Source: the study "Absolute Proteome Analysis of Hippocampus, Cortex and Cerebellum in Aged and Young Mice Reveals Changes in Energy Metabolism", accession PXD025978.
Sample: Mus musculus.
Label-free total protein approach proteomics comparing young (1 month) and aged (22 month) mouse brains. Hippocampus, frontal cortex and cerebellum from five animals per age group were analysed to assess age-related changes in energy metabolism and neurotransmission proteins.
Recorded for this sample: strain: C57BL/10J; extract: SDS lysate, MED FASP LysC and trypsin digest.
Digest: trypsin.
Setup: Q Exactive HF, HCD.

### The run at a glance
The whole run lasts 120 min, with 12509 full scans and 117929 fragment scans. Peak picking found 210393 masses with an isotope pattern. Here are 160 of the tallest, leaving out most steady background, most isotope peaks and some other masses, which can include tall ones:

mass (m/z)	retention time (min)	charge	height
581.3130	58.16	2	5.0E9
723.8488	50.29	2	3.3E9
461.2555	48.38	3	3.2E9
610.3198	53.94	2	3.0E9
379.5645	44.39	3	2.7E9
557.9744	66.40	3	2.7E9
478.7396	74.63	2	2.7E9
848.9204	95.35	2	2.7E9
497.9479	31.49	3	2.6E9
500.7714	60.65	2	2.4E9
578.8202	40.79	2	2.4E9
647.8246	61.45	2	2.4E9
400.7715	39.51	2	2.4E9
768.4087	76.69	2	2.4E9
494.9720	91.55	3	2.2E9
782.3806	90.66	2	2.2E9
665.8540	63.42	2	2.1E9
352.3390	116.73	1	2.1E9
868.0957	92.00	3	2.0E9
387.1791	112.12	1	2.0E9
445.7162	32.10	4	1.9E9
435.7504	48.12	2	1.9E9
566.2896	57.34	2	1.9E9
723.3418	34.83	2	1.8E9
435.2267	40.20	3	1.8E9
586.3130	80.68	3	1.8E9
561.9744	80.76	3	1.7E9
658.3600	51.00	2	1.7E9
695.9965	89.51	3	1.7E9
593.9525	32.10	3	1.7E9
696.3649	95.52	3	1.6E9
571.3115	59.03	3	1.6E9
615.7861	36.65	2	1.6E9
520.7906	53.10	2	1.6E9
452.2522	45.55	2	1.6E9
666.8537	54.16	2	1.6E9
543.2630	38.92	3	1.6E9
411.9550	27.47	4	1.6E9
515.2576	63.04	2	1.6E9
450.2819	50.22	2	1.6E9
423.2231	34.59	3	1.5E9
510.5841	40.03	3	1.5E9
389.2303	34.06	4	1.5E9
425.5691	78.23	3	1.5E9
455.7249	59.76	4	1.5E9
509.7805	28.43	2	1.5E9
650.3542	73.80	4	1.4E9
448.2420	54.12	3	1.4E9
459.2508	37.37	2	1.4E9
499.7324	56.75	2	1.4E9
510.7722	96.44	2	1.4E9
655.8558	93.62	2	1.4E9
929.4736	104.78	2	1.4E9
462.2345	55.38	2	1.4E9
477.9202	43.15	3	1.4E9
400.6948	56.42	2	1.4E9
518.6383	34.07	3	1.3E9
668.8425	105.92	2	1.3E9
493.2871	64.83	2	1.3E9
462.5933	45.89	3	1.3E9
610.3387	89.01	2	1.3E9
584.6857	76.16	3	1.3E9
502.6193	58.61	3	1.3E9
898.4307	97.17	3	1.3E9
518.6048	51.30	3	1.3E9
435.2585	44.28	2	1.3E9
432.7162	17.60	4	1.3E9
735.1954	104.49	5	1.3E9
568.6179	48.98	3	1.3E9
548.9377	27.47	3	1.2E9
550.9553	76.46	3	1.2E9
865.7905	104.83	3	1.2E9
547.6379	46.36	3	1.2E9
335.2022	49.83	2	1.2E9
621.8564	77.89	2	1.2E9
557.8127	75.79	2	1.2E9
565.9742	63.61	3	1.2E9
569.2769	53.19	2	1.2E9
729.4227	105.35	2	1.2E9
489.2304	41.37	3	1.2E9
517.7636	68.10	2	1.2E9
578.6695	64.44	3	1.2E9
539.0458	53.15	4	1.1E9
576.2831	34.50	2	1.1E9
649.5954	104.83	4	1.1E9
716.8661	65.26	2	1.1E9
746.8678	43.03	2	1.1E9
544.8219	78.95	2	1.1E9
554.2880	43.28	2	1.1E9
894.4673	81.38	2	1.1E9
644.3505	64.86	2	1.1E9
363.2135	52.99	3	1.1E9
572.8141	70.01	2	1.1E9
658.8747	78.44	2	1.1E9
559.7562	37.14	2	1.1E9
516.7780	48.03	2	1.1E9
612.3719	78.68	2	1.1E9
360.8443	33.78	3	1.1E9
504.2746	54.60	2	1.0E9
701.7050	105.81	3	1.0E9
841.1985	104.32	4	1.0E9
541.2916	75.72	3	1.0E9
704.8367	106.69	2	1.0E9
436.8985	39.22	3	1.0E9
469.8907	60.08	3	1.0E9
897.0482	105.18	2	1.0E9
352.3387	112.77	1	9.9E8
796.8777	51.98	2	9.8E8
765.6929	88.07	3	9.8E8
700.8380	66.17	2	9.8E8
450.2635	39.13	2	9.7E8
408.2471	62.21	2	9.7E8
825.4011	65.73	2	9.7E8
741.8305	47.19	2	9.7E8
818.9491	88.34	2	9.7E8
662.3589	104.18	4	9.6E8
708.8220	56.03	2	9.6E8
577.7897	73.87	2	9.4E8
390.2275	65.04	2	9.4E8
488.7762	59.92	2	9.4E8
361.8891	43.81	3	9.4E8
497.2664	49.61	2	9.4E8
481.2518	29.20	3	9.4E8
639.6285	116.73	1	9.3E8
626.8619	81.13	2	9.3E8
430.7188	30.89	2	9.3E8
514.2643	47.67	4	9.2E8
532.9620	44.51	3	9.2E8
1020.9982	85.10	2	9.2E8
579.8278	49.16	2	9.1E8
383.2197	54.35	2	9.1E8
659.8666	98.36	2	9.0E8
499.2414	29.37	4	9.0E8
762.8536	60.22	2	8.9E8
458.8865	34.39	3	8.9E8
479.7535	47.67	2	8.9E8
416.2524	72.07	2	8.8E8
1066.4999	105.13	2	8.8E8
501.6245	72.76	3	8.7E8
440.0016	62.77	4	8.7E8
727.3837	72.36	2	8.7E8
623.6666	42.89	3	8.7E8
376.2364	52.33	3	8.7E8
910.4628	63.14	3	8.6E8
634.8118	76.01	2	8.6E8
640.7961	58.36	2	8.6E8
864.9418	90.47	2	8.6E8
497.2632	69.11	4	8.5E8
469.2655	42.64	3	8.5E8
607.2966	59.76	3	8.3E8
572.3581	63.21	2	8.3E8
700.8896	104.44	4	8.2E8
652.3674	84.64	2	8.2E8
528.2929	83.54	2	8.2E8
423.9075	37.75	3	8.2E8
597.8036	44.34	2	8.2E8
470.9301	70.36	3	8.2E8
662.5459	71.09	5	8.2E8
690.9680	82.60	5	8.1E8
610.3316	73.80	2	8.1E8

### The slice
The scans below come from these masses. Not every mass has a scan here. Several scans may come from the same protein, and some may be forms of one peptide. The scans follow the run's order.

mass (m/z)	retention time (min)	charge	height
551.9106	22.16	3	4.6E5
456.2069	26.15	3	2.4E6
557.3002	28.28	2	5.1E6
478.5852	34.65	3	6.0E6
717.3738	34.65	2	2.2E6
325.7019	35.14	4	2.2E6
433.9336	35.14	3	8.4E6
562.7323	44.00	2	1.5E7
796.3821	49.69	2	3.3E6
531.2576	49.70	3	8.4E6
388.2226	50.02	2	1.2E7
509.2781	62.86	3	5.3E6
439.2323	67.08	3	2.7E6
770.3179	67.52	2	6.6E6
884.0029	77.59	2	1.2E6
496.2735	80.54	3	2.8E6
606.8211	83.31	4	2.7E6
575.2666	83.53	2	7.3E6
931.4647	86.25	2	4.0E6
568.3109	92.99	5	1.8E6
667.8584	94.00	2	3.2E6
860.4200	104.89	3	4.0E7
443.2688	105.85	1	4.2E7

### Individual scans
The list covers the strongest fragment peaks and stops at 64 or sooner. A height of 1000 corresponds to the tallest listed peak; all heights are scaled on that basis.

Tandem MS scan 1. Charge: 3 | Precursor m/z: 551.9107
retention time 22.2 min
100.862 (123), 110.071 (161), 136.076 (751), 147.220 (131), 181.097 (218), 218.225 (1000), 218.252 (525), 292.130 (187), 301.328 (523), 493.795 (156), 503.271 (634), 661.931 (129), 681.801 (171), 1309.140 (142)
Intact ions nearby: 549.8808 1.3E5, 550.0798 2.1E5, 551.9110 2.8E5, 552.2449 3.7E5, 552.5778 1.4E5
Leading candidate: YQGEEENSDVPCRK (60%) / anything else (40%)
From: Rap guanine nucleotide exchange factor 5 (Rapgef5, Q8C0Q9), if the peptide is right
Explained peaks:
immonium Y: 136.076
y4: 503.271
b2: 292.130
y12(2+): 681.801

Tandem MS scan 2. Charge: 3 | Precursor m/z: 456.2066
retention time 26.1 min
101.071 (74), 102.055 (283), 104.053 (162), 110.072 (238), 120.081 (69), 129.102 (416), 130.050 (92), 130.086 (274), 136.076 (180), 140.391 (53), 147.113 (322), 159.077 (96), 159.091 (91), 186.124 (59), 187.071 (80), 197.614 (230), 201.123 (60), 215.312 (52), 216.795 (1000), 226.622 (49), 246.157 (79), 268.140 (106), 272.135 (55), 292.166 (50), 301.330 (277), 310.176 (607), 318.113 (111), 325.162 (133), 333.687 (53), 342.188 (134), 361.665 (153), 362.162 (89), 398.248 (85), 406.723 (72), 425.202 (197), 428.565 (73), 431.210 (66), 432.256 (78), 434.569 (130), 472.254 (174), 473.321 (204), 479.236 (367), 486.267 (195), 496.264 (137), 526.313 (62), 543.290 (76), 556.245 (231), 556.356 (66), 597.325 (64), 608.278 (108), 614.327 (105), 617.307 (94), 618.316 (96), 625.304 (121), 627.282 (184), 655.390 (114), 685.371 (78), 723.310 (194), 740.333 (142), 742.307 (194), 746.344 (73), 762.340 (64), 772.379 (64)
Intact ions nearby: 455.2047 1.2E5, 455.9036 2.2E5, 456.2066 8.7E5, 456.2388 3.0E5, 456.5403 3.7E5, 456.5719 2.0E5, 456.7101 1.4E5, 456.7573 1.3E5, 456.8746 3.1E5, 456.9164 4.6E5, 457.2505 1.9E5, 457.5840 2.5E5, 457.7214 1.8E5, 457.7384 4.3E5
Leading candidate: QRGPGEDAMDYK (99%)
From: RAC-beta serine/threonine-protein kinase (Akt2, Q60823)
Explained peaks:
y2: 310.176
y1-H2O: 129.102
b5-NH3: 479.236
y1: 147.113
immonium E: 102.055
y1-NH3: 130.086
y4: 556.245
y3: 425.202
y6: 742.307
b7-NH3: 723.310
y5: 627.282
immonium Y: 136.076
immonium M: 104.053
b7-H2O(2+): 361.665
b7: 740.333
b5: 496.264
b3: 342.188
b3-NH3: 325.162
b6: 625.304
int. DAM: 318.113
b6-NH3: 608.278
b2-NH3: 268.140
int. GE-CO: 159.077
b7-NH3(2+): 362.162
int. GE: 187.071
a1: 101.071
y2-H2O: 292.166
Likely co-fragmented peptide: RAGLQASAAAPEAR, 3+, precursor 456.92. Ions: y2 246.157, b4 398.248, y4 472.254, b5 526.313, y5 543.290, y6 614.327

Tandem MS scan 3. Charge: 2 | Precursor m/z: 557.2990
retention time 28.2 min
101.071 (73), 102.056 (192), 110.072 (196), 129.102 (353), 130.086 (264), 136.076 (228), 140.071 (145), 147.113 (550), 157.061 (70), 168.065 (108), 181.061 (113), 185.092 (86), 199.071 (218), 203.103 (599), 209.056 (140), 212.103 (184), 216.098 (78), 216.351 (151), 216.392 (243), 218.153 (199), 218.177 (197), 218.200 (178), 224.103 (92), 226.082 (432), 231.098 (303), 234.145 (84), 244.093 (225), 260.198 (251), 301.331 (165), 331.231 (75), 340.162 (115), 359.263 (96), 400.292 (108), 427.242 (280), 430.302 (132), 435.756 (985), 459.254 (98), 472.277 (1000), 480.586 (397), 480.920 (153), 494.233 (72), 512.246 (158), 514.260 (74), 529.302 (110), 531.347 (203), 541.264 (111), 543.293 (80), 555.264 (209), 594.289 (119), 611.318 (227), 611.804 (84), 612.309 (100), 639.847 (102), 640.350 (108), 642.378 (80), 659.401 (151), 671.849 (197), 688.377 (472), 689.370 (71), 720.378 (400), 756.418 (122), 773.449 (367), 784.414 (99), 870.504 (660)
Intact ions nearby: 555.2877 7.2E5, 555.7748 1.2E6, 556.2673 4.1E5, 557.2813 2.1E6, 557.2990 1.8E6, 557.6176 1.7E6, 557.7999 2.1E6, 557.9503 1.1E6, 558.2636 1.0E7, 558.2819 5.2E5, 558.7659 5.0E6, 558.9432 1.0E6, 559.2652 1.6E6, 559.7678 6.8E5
Leading candidate: ENPNQTAVIK (99%)
From: Metabotropic glutamate receptor 5 (Grm5, Q3UVX5)
Explained peaks:
y8(2+): 435.756
y8: 870.504
y1: 147.113
b2-H2O: 226.082
y7: 773.449
y1-H2O: 129.102
y8-NH3(2+): 427.242
y1-NH3: 130.086
y2: 260.198
int. PNQTAV: 611.318
b2: 244.093
y5: 531.347
a1: 102.056
int. PNQTA: 512.246
y6: 659.401
y4: 430.302
y7-NH3: 756.418
int. PNQ: 340.162
y3: 359.263
y6-NH3: 642.378
a2: 216.098
immonium Q: 101.071

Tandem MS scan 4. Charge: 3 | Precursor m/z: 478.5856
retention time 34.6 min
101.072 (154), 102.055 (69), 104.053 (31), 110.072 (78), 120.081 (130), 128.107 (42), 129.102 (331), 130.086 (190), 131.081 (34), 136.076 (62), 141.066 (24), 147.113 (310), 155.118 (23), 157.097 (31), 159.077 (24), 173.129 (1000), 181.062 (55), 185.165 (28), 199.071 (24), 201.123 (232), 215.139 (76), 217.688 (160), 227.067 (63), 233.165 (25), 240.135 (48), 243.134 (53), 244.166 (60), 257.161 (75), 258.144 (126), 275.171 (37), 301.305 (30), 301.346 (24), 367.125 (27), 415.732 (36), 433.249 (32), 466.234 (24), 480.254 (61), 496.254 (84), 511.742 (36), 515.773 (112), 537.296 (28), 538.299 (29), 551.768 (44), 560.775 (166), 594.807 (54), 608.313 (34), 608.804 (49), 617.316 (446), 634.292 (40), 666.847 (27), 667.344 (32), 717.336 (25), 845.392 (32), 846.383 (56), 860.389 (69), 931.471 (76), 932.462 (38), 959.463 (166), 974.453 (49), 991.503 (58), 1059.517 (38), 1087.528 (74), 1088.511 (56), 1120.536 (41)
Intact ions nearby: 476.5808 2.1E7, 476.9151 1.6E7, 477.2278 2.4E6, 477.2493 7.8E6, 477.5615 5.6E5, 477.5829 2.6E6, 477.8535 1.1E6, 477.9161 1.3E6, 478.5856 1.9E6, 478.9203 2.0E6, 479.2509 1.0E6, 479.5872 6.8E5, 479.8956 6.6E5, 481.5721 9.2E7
Leading candidate: TVIETCREAGVQK (99%)
From: Sterol-4-alpha-carboxylate 3-dehydrogenase, decarboxylating (Nsdhl, Q9R1J0)
Explained peaks:
a2: 173.129
y11(2+): 617.316
y1-H2O: 129.102
y1: 147.113
b2: 201.123
y1-NH3: 130.086
y10(2+): 560.775
immonium Q: 101.072
y2-NH3: 258.144
y9(2+): 496.254
int. IE-CO: 215.139
y2-H2O: 257.161
immonium E: 102.055
y9: 991.503
int. IE: 243.134
y11-NH3(2+): 608.804
y10-H2O(2+): 551.768
y10: 1120.536
y2: 275.171
y11-H2O(2+): 608.313
y12(2+) M+1: 667.344
int. GV: 157.097
y12(2+): 666.847

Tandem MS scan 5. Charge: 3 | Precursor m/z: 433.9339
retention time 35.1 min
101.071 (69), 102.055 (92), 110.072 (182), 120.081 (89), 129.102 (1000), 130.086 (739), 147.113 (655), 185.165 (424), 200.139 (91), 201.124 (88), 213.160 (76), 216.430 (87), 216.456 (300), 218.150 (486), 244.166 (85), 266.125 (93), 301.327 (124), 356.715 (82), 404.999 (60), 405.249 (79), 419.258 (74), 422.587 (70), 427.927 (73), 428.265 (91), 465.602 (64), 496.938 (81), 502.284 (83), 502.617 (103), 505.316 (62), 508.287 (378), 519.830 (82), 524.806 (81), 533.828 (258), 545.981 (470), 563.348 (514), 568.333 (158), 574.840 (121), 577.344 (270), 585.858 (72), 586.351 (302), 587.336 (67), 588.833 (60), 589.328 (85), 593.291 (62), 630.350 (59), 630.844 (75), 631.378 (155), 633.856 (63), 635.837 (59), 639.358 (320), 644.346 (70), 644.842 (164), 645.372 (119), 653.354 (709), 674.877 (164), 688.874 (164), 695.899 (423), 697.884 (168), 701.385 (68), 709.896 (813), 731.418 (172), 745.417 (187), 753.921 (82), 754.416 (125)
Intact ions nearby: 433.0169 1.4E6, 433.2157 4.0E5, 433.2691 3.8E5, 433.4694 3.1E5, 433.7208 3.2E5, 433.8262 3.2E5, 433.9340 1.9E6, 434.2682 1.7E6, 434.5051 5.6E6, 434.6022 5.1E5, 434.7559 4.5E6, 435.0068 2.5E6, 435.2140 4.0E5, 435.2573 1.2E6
Leading candidate: TNRIARILAGSK (90%)
From: Metabotropic glutamate receptor 5 (Grm5, Q3UVX5) (or a close relative)
Explained peaks:
y1-H2O: 129.102
y1-NH3: 130.086
y1: 147.113
b11(2+): 577.344
b10(2+): 533.828
b11-H2O(2+): 568.333
prec-H2O(3+) M+1: 428.265
b6(2+): 356.715
prec-H2O(3+): 427.927
b9(2+): 505.316

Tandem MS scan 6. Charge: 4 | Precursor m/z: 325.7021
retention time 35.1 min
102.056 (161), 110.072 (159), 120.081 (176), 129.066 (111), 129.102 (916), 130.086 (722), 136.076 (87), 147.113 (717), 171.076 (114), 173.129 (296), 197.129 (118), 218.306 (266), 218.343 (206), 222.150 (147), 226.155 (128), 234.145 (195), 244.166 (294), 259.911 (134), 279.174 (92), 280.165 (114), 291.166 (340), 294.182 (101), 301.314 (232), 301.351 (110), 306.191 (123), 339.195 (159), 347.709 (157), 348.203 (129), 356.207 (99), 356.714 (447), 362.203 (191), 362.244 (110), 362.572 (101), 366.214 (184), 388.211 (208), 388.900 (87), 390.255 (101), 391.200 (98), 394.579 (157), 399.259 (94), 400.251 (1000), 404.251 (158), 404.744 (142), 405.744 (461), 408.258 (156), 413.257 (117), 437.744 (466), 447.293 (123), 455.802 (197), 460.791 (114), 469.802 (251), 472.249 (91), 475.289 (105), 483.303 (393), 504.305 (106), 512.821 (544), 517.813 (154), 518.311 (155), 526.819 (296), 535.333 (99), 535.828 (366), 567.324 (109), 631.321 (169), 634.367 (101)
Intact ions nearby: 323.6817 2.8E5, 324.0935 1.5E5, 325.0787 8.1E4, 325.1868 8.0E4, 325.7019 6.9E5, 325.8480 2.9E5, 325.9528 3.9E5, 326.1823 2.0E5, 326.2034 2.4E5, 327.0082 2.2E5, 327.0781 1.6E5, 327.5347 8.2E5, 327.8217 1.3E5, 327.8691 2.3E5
Leading candidate: TNRIARILAGSK (99%)
From: Metabotropic glutamate receptor 5 (Grm5, Q3UVX5) (or a close relative)
Explained peaks:
y11(3+): 400.251
y1-H2O: 129.102
y1-NH3: 130.086
y1: 147.113
b6(2+): 356.714
y3: 291.166
b8(2+): 469.802
y9-H2O(2+): 455.802
y2: 234.145
y4: 362.203
b7-H2O(2+): 404.251
b6-H2O(2+): 347.709
y8(2+): 408.258
b7-NH3(2+): 404.744
b6-NH3(2+): 348.203
b7(2+): 413.257
b8-H2O(2+): 460.791
y5: 475.289
y8-H2O(2+): 399.259

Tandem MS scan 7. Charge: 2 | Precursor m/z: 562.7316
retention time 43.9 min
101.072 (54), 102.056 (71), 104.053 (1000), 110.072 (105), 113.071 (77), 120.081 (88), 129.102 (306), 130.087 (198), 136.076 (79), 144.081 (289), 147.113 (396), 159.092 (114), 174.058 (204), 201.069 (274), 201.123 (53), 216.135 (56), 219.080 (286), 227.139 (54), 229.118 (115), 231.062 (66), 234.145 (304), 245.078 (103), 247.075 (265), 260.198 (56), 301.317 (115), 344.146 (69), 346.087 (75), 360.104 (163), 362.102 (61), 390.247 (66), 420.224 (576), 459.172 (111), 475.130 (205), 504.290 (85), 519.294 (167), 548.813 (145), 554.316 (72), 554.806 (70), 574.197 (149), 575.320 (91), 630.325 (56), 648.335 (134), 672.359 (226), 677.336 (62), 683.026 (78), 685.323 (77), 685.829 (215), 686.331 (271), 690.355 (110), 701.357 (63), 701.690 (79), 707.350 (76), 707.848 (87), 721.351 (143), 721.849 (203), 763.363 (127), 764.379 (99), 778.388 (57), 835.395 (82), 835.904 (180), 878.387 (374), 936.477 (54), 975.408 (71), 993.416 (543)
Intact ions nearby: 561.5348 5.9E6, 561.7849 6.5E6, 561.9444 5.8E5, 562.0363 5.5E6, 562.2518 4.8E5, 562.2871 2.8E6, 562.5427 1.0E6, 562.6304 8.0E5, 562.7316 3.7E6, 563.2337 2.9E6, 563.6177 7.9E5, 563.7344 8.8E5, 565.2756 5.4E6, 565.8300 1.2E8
Leading candidate: MDDDEVWSK (99%)
From: Metabotropic glutamate receptor 5 (Grm5, Q3UVX5)
Explained peaks:
immonium M: 104.053
y3: 420.224
y8: 993.416
y1: 147.113
y7: 878.387
y1-H2O: 129.102
y2: 234.145
a2: 219.080
b2: 247.075
int. DDDE: 475.130
y1-NH3: 130.087
y4: 519.294
int. DDE: 360.104
y5: 648.335
y6: 763.363
int. EV: 229.118
immonium W: 159.092
int. DDEV: 459.172
int. DE: 245.078
int. DDD: 346.087
immonium E: 102.056
y8-H2O: 975.408
int. DEV: 344.146
int. DD: 231.062
b3: 362.102
y2-H2O: 216.135
y5-H2O: 630.325
int. EV-CO: 201.123

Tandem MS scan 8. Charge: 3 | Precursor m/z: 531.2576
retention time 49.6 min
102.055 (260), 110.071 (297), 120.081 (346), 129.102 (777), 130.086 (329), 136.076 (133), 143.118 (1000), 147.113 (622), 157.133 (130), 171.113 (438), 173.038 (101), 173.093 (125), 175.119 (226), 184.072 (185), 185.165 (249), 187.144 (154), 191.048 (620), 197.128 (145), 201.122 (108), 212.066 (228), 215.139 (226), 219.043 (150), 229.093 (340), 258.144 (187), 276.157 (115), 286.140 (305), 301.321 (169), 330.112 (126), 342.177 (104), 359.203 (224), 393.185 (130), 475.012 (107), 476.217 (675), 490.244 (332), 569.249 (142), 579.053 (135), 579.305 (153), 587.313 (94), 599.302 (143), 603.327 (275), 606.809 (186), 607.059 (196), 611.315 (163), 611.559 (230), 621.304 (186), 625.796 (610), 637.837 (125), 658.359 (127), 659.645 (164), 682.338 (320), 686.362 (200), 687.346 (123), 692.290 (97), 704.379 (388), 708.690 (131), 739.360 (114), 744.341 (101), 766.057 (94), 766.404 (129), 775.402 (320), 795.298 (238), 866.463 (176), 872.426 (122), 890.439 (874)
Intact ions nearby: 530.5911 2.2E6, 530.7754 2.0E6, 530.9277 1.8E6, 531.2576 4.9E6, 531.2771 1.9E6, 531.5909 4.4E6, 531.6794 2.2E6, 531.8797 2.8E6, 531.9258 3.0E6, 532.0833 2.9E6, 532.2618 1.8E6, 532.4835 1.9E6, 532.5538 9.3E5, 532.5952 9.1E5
Leading candidate: NNIIRSVCSEPCEK (99%)
From: Metabotropic glutamate receptor 5 (Grm5, Q3UVX5)
Explained peaks:
y1-H2O: 129.102
y4: 476.217
y1: 147.113
y11(2+): 625.796
b2: 229.093
y1-NH3: 130.086
y12(2+): 682.338
immonium E: 102.055
y7: 795.298
b2-NH3: 212.066
y2-H2O: 258.144
y10(2+): 569.249
int. EPC: 330.112
y2: 276.157
y13(2+): 739.360
b3: 342.177
y6: 692.290
Likely co-fragmented peptide: AVDATLMSPR, 2+, precursor 530.78. Ions: b2 171.113, y1 175.119, b3 286.140, y3 359.203, y4 490.244, y5 603.327, y6 704.379, y8 890.439

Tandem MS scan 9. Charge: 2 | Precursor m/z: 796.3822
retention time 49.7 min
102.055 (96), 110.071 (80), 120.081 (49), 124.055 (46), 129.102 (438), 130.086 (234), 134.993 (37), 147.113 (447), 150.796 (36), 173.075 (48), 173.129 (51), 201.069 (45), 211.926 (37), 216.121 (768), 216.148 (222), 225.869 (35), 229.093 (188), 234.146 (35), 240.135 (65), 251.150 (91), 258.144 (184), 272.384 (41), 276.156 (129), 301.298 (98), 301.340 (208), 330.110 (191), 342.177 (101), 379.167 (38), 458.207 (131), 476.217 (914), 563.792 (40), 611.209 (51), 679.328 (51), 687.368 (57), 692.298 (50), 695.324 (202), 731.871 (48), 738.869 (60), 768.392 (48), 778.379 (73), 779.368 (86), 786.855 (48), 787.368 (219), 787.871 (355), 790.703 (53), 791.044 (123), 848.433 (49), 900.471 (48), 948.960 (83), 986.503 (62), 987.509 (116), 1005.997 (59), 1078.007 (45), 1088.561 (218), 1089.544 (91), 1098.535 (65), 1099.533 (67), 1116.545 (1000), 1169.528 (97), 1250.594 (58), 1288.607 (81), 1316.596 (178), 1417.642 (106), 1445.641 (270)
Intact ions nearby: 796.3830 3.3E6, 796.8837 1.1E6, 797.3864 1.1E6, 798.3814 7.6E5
Same neutral mass as scan 8, at another charge and at about the same time. Recurring here: scan 8's b2, b3, y1, y2, y4 and y6.
Leading candidate: NNIIRSVCSEPCEK (99%)
From: Metabotropic glutamate receptor 5 (Grm5, Q3UVX5)
Explained peaks:
b10: 1116.545
y4: 476.217
y1: 147.113
y1-H2O: 129.102
prec-NH3(2+): 787.871
b13: 1445.641
y1-NH3: 130.086
int. EPC: 330.110
b2: 229.093
y2-H2O: 258.144
b12: 1316.596
y4-H2O: 458.207
y2: 276.156
b9: 987.509
b3: 342.177
immonium E: 102.055
a12: 1288.607
b10-H2O M+1: 1099.533
b10-H2O: 1098.535
y11: 1250.594
y6: 692.298
int. PC-CO: 173.075
b8: 900.471
int. PC: 201.069
y3: 379.167

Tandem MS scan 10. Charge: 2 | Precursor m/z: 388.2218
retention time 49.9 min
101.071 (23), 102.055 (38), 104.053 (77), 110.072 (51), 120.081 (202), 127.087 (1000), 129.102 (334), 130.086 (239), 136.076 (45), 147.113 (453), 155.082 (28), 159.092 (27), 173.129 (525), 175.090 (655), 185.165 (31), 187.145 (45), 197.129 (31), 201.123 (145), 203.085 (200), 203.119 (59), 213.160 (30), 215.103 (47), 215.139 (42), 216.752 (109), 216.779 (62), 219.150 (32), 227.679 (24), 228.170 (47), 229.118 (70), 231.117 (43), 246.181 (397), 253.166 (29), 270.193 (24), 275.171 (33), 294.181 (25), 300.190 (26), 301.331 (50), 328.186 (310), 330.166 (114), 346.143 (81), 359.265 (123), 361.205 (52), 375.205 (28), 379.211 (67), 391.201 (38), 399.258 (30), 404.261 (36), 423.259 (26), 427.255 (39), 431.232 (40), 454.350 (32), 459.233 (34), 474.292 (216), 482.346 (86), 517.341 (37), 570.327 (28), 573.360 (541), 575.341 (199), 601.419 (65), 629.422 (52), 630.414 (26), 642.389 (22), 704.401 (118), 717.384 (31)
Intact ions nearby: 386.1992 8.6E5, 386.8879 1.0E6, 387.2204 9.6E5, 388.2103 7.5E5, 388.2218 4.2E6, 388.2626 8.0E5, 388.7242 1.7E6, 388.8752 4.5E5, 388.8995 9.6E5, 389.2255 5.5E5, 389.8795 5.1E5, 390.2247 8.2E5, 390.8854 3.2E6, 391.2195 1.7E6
Leading candidate: AMVDIVK (99%)
From: Metabotropic glutamate receptor 5 (Grm5, Q3UVX5) (or a close relative)
Explained peaks:
a2: 175.090
y5: 573.360
y1: 147.113
y2: 246.181
y1-H2O: 129.102
int. VDI: 328.186
y1-NH3: 130.086
y4: 474.292
b2: 203.085
y3: 359.265
y6: 704.401
int. MVD: 346.143
immonium M: 104.053
y2-H2O: 228.170
int. VDIV: 427.255

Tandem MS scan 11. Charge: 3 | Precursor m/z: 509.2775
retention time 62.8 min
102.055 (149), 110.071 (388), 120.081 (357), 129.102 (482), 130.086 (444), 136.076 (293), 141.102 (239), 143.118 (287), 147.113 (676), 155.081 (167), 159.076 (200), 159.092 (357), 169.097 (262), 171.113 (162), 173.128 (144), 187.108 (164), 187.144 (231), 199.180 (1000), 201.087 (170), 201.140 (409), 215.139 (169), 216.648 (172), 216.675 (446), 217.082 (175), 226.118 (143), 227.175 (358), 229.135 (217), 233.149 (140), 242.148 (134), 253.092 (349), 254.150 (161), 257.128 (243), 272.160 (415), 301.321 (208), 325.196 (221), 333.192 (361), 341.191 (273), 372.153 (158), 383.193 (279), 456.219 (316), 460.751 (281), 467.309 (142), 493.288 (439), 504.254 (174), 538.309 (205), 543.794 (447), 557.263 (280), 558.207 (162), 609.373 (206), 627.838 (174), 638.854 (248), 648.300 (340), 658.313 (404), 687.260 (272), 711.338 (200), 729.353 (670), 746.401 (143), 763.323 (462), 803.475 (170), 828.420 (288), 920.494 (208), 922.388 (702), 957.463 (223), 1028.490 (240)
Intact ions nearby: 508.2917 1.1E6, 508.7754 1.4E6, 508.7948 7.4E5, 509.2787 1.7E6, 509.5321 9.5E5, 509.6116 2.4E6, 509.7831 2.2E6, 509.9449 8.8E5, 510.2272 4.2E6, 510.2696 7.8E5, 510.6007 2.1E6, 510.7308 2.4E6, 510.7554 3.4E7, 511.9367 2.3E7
Leading candidate: ILTGLAEVATTN[Deamidated]GHK (99%)
From: E3 ubiquitin-protein ligase HACE1 (Hace1, Q3U0D9)
Explained peaks:
a2: 199.180
y1: 147.113
y7: 729.353
y1-H2O: 129.102
y1-NH3: 130.086
int. LTG: 272.160
y6: 658.313
immonium H: 110.071
b2: 227.175
y4: 456.219
y8: 828.420
y5: 557.263
y3: 341.191
y10: 1028.490
y9: 957.463
y7-H2O: 711.338
int. LTG-H2O: 254.150
immonium E: 102.055
int. GLA: 242.148

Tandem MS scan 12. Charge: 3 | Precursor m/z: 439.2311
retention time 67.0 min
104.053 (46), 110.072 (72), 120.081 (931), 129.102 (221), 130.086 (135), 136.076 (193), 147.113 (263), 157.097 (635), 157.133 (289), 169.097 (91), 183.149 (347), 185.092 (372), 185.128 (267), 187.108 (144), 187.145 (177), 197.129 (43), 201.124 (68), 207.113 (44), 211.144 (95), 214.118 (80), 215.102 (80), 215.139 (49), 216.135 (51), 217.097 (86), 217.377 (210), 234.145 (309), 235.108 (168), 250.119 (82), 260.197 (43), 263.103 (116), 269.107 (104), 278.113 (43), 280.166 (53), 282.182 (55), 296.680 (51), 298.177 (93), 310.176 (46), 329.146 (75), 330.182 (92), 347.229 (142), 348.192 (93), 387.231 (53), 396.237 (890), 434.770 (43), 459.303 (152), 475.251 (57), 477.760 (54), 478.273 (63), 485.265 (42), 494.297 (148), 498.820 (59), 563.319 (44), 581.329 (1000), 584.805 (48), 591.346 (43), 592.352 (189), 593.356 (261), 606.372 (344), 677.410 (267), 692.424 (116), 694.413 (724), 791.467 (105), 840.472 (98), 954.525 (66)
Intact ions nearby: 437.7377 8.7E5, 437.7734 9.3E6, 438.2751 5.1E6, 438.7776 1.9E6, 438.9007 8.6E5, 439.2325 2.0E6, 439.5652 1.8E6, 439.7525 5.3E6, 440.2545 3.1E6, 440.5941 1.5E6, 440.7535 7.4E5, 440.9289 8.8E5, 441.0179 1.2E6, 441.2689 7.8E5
Leading candidate: FDVNYAFGRVK (99%)
From: E3 ubiquitin-protein ligase HACE1 (Hace1, Q3U0D9)
Explained peaks:
immonium F: 120.081
y5: 606.372
y6: 677.410
y1: 147.113
y1-H2O: 129.102
immonium Y: 136.076
a2: 235.108
y4: 459.303
y1-NH3: 130.086
b2: 263.103
y7: 840.472
int. DVN: 329.146
y8: 954.525
y8(2+): 477.760
y10(2+): 584.805
Likely co-fragmented peptide: SPISFLSK, 2+, precursor 439.75. Ions: b2 185.092, y2 234.145, b3 298.177, y3 347.229, y4 494.297, y5 581.329, y6 694.413, y7 791.467

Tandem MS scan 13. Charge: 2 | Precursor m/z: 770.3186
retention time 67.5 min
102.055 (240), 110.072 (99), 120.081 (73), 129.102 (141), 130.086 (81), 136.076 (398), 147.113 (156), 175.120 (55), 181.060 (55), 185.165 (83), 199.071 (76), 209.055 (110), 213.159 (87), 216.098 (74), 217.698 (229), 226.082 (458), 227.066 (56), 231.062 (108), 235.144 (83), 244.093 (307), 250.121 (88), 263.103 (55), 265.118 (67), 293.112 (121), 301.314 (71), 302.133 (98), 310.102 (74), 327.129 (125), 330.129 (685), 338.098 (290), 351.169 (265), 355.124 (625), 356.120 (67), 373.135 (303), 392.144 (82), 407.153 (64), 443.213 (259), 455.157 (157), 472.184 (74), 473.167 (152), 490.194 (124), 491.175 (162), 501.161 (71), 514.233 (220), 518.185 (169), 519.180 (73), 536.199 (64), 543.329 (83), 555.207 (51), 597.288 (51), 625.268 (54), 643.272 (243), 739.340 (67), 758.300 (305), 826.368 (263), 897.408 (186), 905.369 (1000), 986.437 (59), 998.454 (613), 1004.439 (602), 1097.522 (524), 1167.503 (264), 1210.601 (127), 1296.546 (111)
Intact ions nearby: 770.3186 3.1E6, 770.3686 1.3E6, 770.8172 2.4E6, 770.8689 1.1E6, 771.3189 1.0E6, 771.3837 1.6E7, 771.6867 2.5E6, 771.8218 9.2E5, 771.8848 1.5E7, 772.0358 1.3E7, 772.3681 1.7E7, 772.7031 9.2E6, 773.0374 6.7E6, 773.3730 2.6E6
Leading candidate: ENEYVFDEYTCK (99%)
From: Metabotropic glutamate receptor 5 (Grm5, Q3UVX5)
Explained peaks:
y7: 905.369
b3-H2O: 355.124
y8: 1004.439
b2-H2O: 226.082
immonium Y: 136.076
b2: 244.093
y6: 758.300
b3: 373.135
y3: 351.169
y9: 1167.503
y5: 643.272
a1: 102.055
y4: 514.233
b4-H2O: 518.185
y1: 147.113
y1-H2O: 129.102
int. EY: 293.112
y10: 1296.546
y2: 250.121
int. FDE: 392.144
y1-NH3: 130.086
a2: 216.098
immonium F: 120.081
int. YT: 265.118
b4: 536.199
int. NEY: 407.153
y8-H2O: 986.437
b2-NH3: 227.066
int. FD: 263.103
y5-H2O: 625.268
int. FDEY: 555.207

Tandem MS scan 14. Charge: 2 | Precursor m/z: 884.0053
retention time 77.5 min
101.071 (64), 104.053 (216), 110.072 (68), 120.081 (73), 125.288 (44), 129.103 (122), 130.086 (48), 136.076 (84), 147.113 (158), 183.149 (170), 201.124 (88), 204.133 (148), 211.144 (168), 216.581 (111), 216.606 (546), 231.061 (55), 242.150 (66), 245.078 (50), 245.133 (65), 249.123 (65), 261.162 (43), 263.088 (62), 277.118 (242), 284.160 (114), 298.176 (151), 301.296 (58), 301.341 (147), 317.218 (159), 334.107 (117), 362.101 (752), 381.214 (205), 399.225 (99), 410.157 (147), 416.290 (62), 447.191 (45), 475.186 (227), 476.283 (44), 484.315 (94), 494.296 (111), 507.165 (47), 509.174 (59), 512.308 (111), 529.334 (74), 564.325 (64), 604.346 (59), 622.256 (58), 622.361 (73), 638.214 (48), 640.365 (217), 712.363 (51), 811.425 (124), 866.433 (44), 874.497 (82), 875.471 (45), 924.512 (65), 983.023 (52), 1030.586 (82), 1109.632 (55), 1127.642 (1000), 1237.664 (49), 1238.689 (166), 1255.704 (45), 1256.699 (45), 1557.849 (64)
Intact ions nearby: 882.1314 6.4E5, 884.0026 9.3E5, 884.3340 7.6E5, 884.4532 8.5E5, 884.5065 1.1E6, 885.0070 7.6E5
Leading candidate: PLSTLQPGVNSGTVVLGK (99%)
From: Tetratricopeptide repeat protein 5 (Ttc5, Q99LG4)
Explained peaks:
y12: 1127.642
b6: 640.365
b4-H2O: 381.214
a2: 183.149
b2: 211.144
y3: 317.218
y1: 147.113
b3: 298.176
y2: 204.133
y1-H2O: 129.103
b5-H2O: 494.296
b5: 512.308
b4: 399.225
a5: 484.315
int. LS: 201.124
y11: 1030.586
y9: 874.497
b6-H2O: 622.361
int. LQ: 242.150
immonium Q: 101.071
y12(2+): 564.325
y4: 416.290
y12-H2O: 1109.632
y1-NH3: 130.086
y13 M+1: 1256.699
y13: 1255.704

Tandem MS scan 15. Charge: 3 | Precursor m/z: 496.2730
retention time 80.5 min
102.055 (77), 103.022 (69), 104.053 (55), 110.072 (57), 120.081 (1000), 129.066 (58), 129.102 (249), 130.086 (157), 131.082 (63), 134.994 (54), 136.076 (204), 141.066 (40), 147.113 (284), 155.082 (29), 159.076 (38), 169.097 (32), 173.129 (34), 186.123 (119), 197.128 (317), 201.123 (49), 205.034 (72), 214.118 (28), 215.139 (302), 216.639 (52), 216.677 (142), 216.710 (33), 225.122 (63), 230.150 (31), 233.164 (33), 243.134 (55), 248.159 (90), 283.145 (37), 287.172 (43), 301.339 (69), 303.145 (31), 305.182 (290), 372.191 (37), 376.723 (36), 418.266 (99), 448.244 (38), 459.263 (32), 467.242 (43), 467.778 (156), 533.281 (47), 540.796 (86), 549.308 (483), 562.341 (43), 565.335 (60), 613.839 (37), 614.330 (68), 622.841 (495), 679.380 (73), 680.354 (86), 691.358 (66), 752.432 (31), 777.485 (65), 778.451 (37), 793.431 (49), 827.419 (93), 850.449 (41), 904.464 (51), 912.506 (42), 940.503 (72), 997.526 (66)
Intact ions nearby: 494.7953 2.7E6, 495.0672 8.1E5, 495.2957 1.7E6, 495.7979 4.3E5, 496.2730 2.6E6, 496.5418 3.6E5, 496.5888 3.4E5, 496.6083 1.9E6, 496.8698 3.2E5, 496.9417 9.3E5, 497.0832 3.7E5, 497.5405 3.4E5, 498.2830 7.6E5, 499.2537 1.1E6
Leading candidate: ELFYRVNFIGTK (99%)
From: Sterol-4-alpha-carboxylate 3-dehydrogenase, decarboxylating (Nsdhl, Q9R1J0)
Explained peaks:
immonium F: 120.081
y10(2+): 622.841
y9(2+): 549.308
a2: 215.139
y3: 305.182
y1: 147.113
y1-H2O: 129.102
immonium Y: 136.076
y1-NH3: 130.086
y8(2+): 467.778
int. VN-CO: 186.123
y4: 418.266
y2: 248.159
y9-NH3(2+): 540.796
a1: 102.055
y6: 679.380
y10-NH3(2+): 614.330
b5-H2O: 691.358
b2-H2O: 225.122
int. GT-CO: 131.082
y5: 565.335
b2: 243.134
b7-H2O: 904.464
y4-NH3(2+): 201.123
int. YRVN: 533.281
y3-H2O: 287.172
int. FYR: 467.242
int. GT-H2O: 141.066
int. GT: 159.076
y7: 778.451
b3-H2O: 372.191
y10-H2O(2+): 613.839
y8-NH3(2+): 459.263
y2-H2O: 230.150
int. VN: 214.118

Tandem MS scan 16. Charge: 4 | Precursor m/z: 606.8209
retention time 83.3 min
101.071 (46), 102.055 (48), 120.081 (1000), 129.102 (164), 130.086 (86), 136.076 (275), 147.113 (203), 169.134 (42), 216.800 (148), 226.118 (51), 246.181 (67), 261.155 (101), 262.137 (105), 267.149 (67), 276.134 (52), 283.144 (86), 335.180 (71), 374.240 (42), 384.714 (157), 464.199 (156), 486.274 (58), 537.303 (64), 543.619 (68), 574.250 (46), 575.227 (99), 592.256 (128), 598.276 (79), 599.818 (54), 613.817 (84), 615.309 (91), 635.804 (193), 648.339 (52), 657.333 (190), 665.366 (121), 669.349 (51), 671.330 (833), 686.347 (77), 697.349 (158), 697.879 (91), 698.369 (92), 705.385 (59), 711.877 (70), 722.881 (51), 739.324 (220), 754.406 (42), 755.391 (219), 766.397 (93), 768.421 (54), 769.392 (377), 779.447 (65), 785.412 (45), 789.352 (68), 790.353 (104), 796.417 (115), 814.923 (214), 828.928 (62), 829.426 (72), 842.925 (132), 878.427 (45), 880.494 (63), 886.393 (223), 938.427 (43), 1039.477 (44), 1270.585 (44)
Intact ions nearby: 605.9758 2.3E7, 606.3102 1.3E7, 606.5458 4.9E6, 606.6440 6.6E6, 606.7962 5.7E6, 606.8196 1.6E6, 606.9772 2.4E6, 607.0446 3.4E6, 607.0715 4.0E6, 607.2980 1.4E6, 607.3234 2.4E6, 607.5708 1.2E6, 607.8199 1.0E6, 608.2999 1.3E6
Leading candidate: YFMRVVPSDAQQARAMVDIVK (99%)
From: Metabotropic glutamate receptor 5 (Grm5, Q3UVX5)
Explained peaks:
immonium F: 120.081
immonium Y: 136.076
y15(2+): 814.923
y1: 147.113
y1-H2O: 129.102
b5: 697.349
y12(2+): 665.366
b6: 796.417
y14(2+): 766.397
a2: 283.144
y1-NH3: 130.086
b4: 598.276
y15(3+): 543.619
y2: 246.181
y19(3+): 705.385
a6: 768.421
a5: 669.349
y13(2+): 722.881
immonium Q: 101.071
y20(3+): 754.406
Likely co-fragmented peptide: RSIEEACFTLQYLNK, 3+, precursor 605.64. Ions: y2 261.155, y3 374.240, y4 537.303, b5 615.309, b6 686.347, b7 789.352

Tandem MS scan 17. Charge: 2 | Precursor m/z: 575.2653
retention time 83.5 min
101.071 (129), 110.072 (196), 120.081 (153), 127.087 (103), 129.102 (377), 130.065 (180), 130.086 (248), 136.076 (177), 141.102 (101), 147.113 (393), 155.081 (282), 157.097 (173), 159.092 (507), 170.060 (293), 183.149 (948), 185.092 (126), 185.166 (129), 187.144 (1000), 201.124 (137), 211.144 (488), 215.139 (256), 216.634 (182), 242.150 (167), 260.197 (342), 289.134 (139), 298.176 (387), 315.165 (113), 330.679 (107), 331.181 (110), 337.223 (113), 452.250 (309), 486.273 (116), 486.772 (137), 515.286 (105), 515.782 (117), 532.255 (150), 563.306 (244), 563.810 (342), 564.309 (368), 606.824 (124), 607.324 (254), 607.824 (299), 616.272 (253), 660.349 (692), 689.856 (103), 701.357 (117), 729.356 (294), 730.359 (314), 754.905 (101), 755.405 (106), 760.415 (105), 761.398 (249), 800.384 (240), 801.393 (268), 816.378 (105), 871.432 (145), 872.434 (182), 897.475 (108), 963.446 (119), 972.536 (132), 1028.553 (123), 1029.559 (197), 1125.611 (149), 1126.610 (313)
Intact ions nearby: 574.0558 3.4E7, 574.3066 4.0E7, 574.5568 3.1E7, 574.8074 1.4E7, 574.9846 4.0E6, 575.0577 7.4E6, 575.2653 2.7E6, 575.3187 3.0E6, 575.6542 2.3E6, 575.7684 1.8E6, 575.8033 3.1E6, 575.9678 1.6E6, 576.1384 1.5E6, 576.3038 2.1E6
Leading candidate: WFDDYYLK (90%)
From: Metabotropic glutamate receptor 5 (Grm5, Q3UVX5)
Explained peaks:
immonium W: 159.092
y1: 147.113
y1-H2O: 129.102
y2: 260.197
y1-NH3: 130.086
immonium Y: 136.076
immonium F: 120.081
y7: 963.446
y5: 701.357
y6: 816.378
Likely co-fragmented peptide: KDEWGLAAPISPGPLTPMREK, 4+, precursor 574.06. Ions: b5 616.272, y5 660.349, b6 729.356, y6 761.398, b8 871.432, y9 1028.553, y10 1125.611

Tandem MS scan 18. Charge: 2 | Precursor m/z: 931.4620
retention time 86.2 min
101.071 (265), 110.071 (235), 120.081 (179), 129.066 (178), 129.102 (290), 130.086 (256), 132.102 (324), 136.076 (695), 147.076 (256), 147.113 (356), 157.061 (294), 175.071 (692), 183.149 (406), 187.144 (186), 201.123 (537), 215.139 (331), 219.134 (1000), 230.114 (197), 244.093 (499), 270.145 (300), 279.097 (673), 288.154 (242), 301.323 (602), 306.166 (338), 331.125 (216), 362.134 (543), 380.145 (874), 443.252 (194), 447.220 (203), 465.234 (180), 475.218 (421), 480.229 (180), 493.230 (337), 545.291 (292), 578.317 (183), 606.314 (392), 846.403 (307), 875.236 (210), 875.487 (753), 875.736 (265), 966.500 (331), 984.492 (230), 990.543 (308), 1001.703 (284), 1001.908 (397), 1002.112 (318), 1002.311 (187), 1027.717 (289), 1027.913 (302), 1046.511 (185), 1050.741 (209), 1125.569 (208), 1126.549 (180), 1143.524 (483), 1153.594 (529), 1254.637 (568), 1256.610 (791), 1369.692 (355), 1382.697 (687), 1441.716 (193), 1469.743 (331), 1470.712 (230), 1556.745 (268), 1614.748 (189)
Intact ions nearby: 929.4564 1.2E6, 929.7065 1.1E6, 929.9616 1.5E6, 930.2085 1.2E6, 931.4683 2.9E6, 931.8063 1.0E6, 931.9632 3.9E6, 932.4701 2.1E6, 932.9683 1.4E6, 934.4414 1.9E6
Leading candidate: YDTLIIRDYTQSSSSL (99%)
From: Metabotropic glutamate receptor 5 (Grm5, Q3UVX5)
Explained peaks:
y2: 219.134
b3: 380.145
y11: 1256.610
b7: 875.487
immonium Y: 136.076
int. SS: 175.071
b11: 1382.697
b2: 279.097
b10: 1254.637
b3-H2O: 362.134
y2-H2O: 201.123
b9: 1153.594
y10: 1143.524
b4-H2O: 475.218
b5: 606.314
y12: 1369.692
y3: 306.166
b4: 493.230
int. TL: 215.139
b12: 1469.743
y1: 132.102
int. SS-H2O: 157.061
b13: 1556.745
immonium Q: 101.071
int. SS-CO: 147.076
y3-H2O: 288.154
int. TQ: 230.114
int. DTLI: 443.252
int. TL-CO: 187.144
a5: 578.317
a4: 465.234
y5: 480.229

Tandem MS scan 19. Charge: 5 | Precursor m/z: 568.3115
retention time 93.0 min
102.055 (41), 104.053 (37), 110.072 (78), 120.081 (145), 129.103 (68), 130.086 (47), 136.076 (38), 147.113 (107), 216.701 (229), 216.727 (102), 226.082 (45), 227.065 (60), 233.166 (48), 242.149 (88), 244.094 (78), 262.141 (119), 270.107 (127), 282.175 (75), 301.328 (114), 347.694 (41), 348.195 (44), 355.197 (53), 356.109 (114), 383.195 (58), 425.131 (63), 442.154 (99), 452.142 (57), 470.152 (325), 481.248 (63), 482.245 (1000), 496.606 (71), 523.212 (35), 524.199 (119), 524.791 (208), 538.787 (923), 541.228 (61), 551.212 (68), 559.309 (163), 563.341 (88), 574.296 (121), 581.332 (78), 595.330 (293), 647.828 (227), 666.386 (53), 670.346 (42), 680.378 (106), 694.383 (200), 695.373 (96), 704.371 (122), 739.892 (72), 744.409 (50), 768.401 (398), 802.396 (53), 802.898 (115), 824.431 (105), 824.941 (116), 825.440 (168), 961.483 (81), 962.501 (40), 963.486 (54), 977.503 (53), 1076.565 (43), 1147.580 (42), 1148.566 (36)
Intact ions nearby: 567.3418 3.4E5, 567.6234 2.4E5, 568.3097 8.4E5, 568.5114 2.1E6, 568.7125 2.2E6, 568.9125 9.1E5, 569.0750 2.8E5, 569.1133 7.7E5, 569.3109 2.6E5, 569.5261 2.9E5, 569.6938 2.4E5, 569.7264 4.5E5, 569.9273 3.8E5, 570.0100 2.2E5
Leading candidate: RVVAHMPGDIIIGALFSVHHQPTVDK (99%)
From: Metabotropic glutamate receptor 5 (Grm5, Q3UVX5)
Explained peaks:
b9(2+): 482.245
b10(2+): 538.787
y14(2+): 768.401
b11(2+): 595.330
y11(2+): 647.828
b6: 694.383
y15(2+) M+1: 825.440
y5: 559.309
b2-NH3(2+): 120.081
int. PGD: 270.107
y12(2+): 704.371
y10(2+): 574.296
y2: 262.141
y15(2+): 824.941
y1: 147.113
b13(2+): 680.378
y7: 824.431
y12-H2O(2+): 695.373
int. IGA: 242.149
b5: 563.341
y8: 961.483
immonium H: 110.072
b5(2+): 282.175
y13(2+): 739.892
y1-H2O: 129.103
y8(2+): 481.248
y10(3+): 383.195
b9: 963.486
a6: 666.386
y1-NH3: 130.086
b10: 1076.565
y6-NH3: 670.346
y10: 1147.580
b6(2+): 347.694
immonium M: 104.053

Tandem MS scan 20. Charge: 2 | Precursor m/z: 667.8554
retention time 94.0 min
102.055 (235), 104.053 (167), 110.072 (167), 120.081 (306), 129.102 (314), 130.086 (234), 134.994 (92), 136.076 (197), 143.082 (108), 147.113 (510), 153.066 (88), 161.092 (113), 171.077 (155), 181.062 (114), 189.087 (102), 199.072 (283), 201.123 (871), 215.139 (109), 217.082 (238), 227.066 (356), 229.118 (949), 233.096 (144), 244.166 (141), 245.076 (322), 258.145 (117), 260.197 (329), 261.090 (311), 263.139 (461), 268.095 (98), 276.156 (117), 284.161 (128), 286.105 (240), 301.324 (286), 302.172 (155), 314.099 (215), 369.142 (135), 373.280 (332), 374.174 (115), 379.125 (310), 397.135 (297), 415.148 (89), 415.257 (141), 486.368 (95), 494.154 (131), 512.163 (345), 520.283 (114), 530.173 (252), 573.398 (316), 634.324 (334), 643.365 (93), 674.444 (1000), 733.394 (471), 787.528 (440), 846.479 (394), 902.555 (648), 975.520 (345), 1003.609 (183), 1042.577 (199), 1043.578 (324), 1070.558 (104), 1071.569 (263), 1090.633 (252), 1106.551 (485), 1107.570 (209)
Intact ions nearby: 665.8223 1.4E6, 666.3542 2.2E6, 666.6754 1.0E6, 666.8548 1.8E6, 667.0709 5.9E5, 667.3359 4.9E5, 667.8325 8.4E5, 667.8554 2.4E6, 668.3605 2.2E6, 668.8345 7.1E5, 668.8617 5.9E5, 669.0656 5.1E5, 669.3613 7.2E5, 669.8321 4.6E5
Leading candidate: EDSTDITSILLK (99%)
From: E3 ubiquitin-protein ligase HACE1 (Hace1, Q3U0D9)
Explained peaks:
y6: 674.444
y8: 902.555
y1: 147.113
y7: 787.528
b2-H2O: 227.066
y3: 373.280
y2: 260.197
b2: 245.076
y5: 573.398
y1-H2O: 129.102
y10: 1090.633
b5-H2O: 530.173
a2: 217.082
a1: 102.055
y1-NH3: 130.086
b3-H2O: 314.099
y9: 1003.609
int. ITS: 302.172
int. ITSI: 415.257
int. ITS-H2O: 284.161
y4: 486.368
b4-H2O: 415.148
Likely co-fragmented peptide: VEMEIVNMLEK, 2+, precursor 667.84. Ions: b2 229.118, y2 276.156, y4 520.283, y5 634.324, y6 733.394, y7 846.479, y8 975.520, y9 1106.551

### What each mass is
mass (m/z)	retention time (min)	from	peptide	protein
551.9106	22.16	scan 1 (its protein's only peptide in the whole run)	YQGEEENSDVPCRK (uncertain)	Rapgef5, if the peptide is right (rests on one peptide)
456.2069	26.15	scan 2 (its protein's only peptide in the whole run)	QRGPGEDAMDYK	Akt2 (rests on one peptide)
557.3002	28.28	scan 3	ENPNQTAVIK	Grm5
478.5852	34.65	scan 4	TVIETCREAGVQK	Nsdhl
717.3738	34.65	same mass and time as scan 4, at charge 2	TVIETCREAGVQK	Nsdhl
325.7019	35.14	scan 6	TNRIARILAGSK	Grm5 (or a close relative)
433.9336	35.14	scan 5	TNRIARILAGSK	Grm5 (or a close relative)
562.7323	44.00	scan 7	MDDDEVWSK	Grm5
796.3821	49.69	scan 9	NNIIRSVCSEPCEK	Grm5
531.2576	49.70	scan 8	NNIIRSVCSEPCEK	Grm5
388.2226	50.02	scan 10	AMVDIVK	Grm5 (or a close relative)
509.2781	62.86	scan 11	ILTGLAEVATTN[Deamidated]GHK	Hace1
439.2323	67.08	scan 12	FDVNYAFGRVK	Hace1
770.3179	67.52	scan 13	ENEYVFDEYTCK	Grm5
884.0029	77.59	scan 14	PLSTLQPGVNSGTVVLGK	Ttc5
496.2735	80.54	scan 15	ELFYRVNFIGTK	Nsdhl
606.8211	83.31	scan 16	YFMRVVPSDAQQARAMVDIVK	Grm5
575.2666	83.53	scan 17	WFDDYYLK	Grm5
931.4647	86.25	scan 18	YDTLIIRDYTQSSSSL	Grm5
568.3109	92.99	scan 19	RVVAHMPGDIIIGALFSVHHQPTVDK	Grm5
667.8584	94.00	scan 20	EDSTDITSILLK	Hace1
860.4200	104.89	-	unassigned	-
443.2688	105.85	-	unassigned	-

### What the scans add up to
- Scans 3, 5, 6, 7, 8, 9, 10, 13, 16, 17, 18 and 19: 10 peptides of Metabotropic glutamate receptor 5 (Grm5, Q3UVX5). These scans cover residues 26-51, 186-206, 335-342, 493-501, 503-516, 538-549, 665-676, 940-949 and 1188-1203 of its 1203 residues. 2 of the peptides could also come from a close relative.
- Scans 4 and 15: 2 peptides of Sterol-4-alpha-carboxylate 3-dehydrogenase, decarboxylating (Nsdhl, Q9R1J0). These scans cover residues 104-128 of its 362 residues.
- Scans 11, 12 and 20: 3 peptides of E3 ubiquitin-protein ligase HACE1 (Hace1, Q3U0D9). These scans cover residues 55-65, 291-305 and 383-394 of its 909 residues.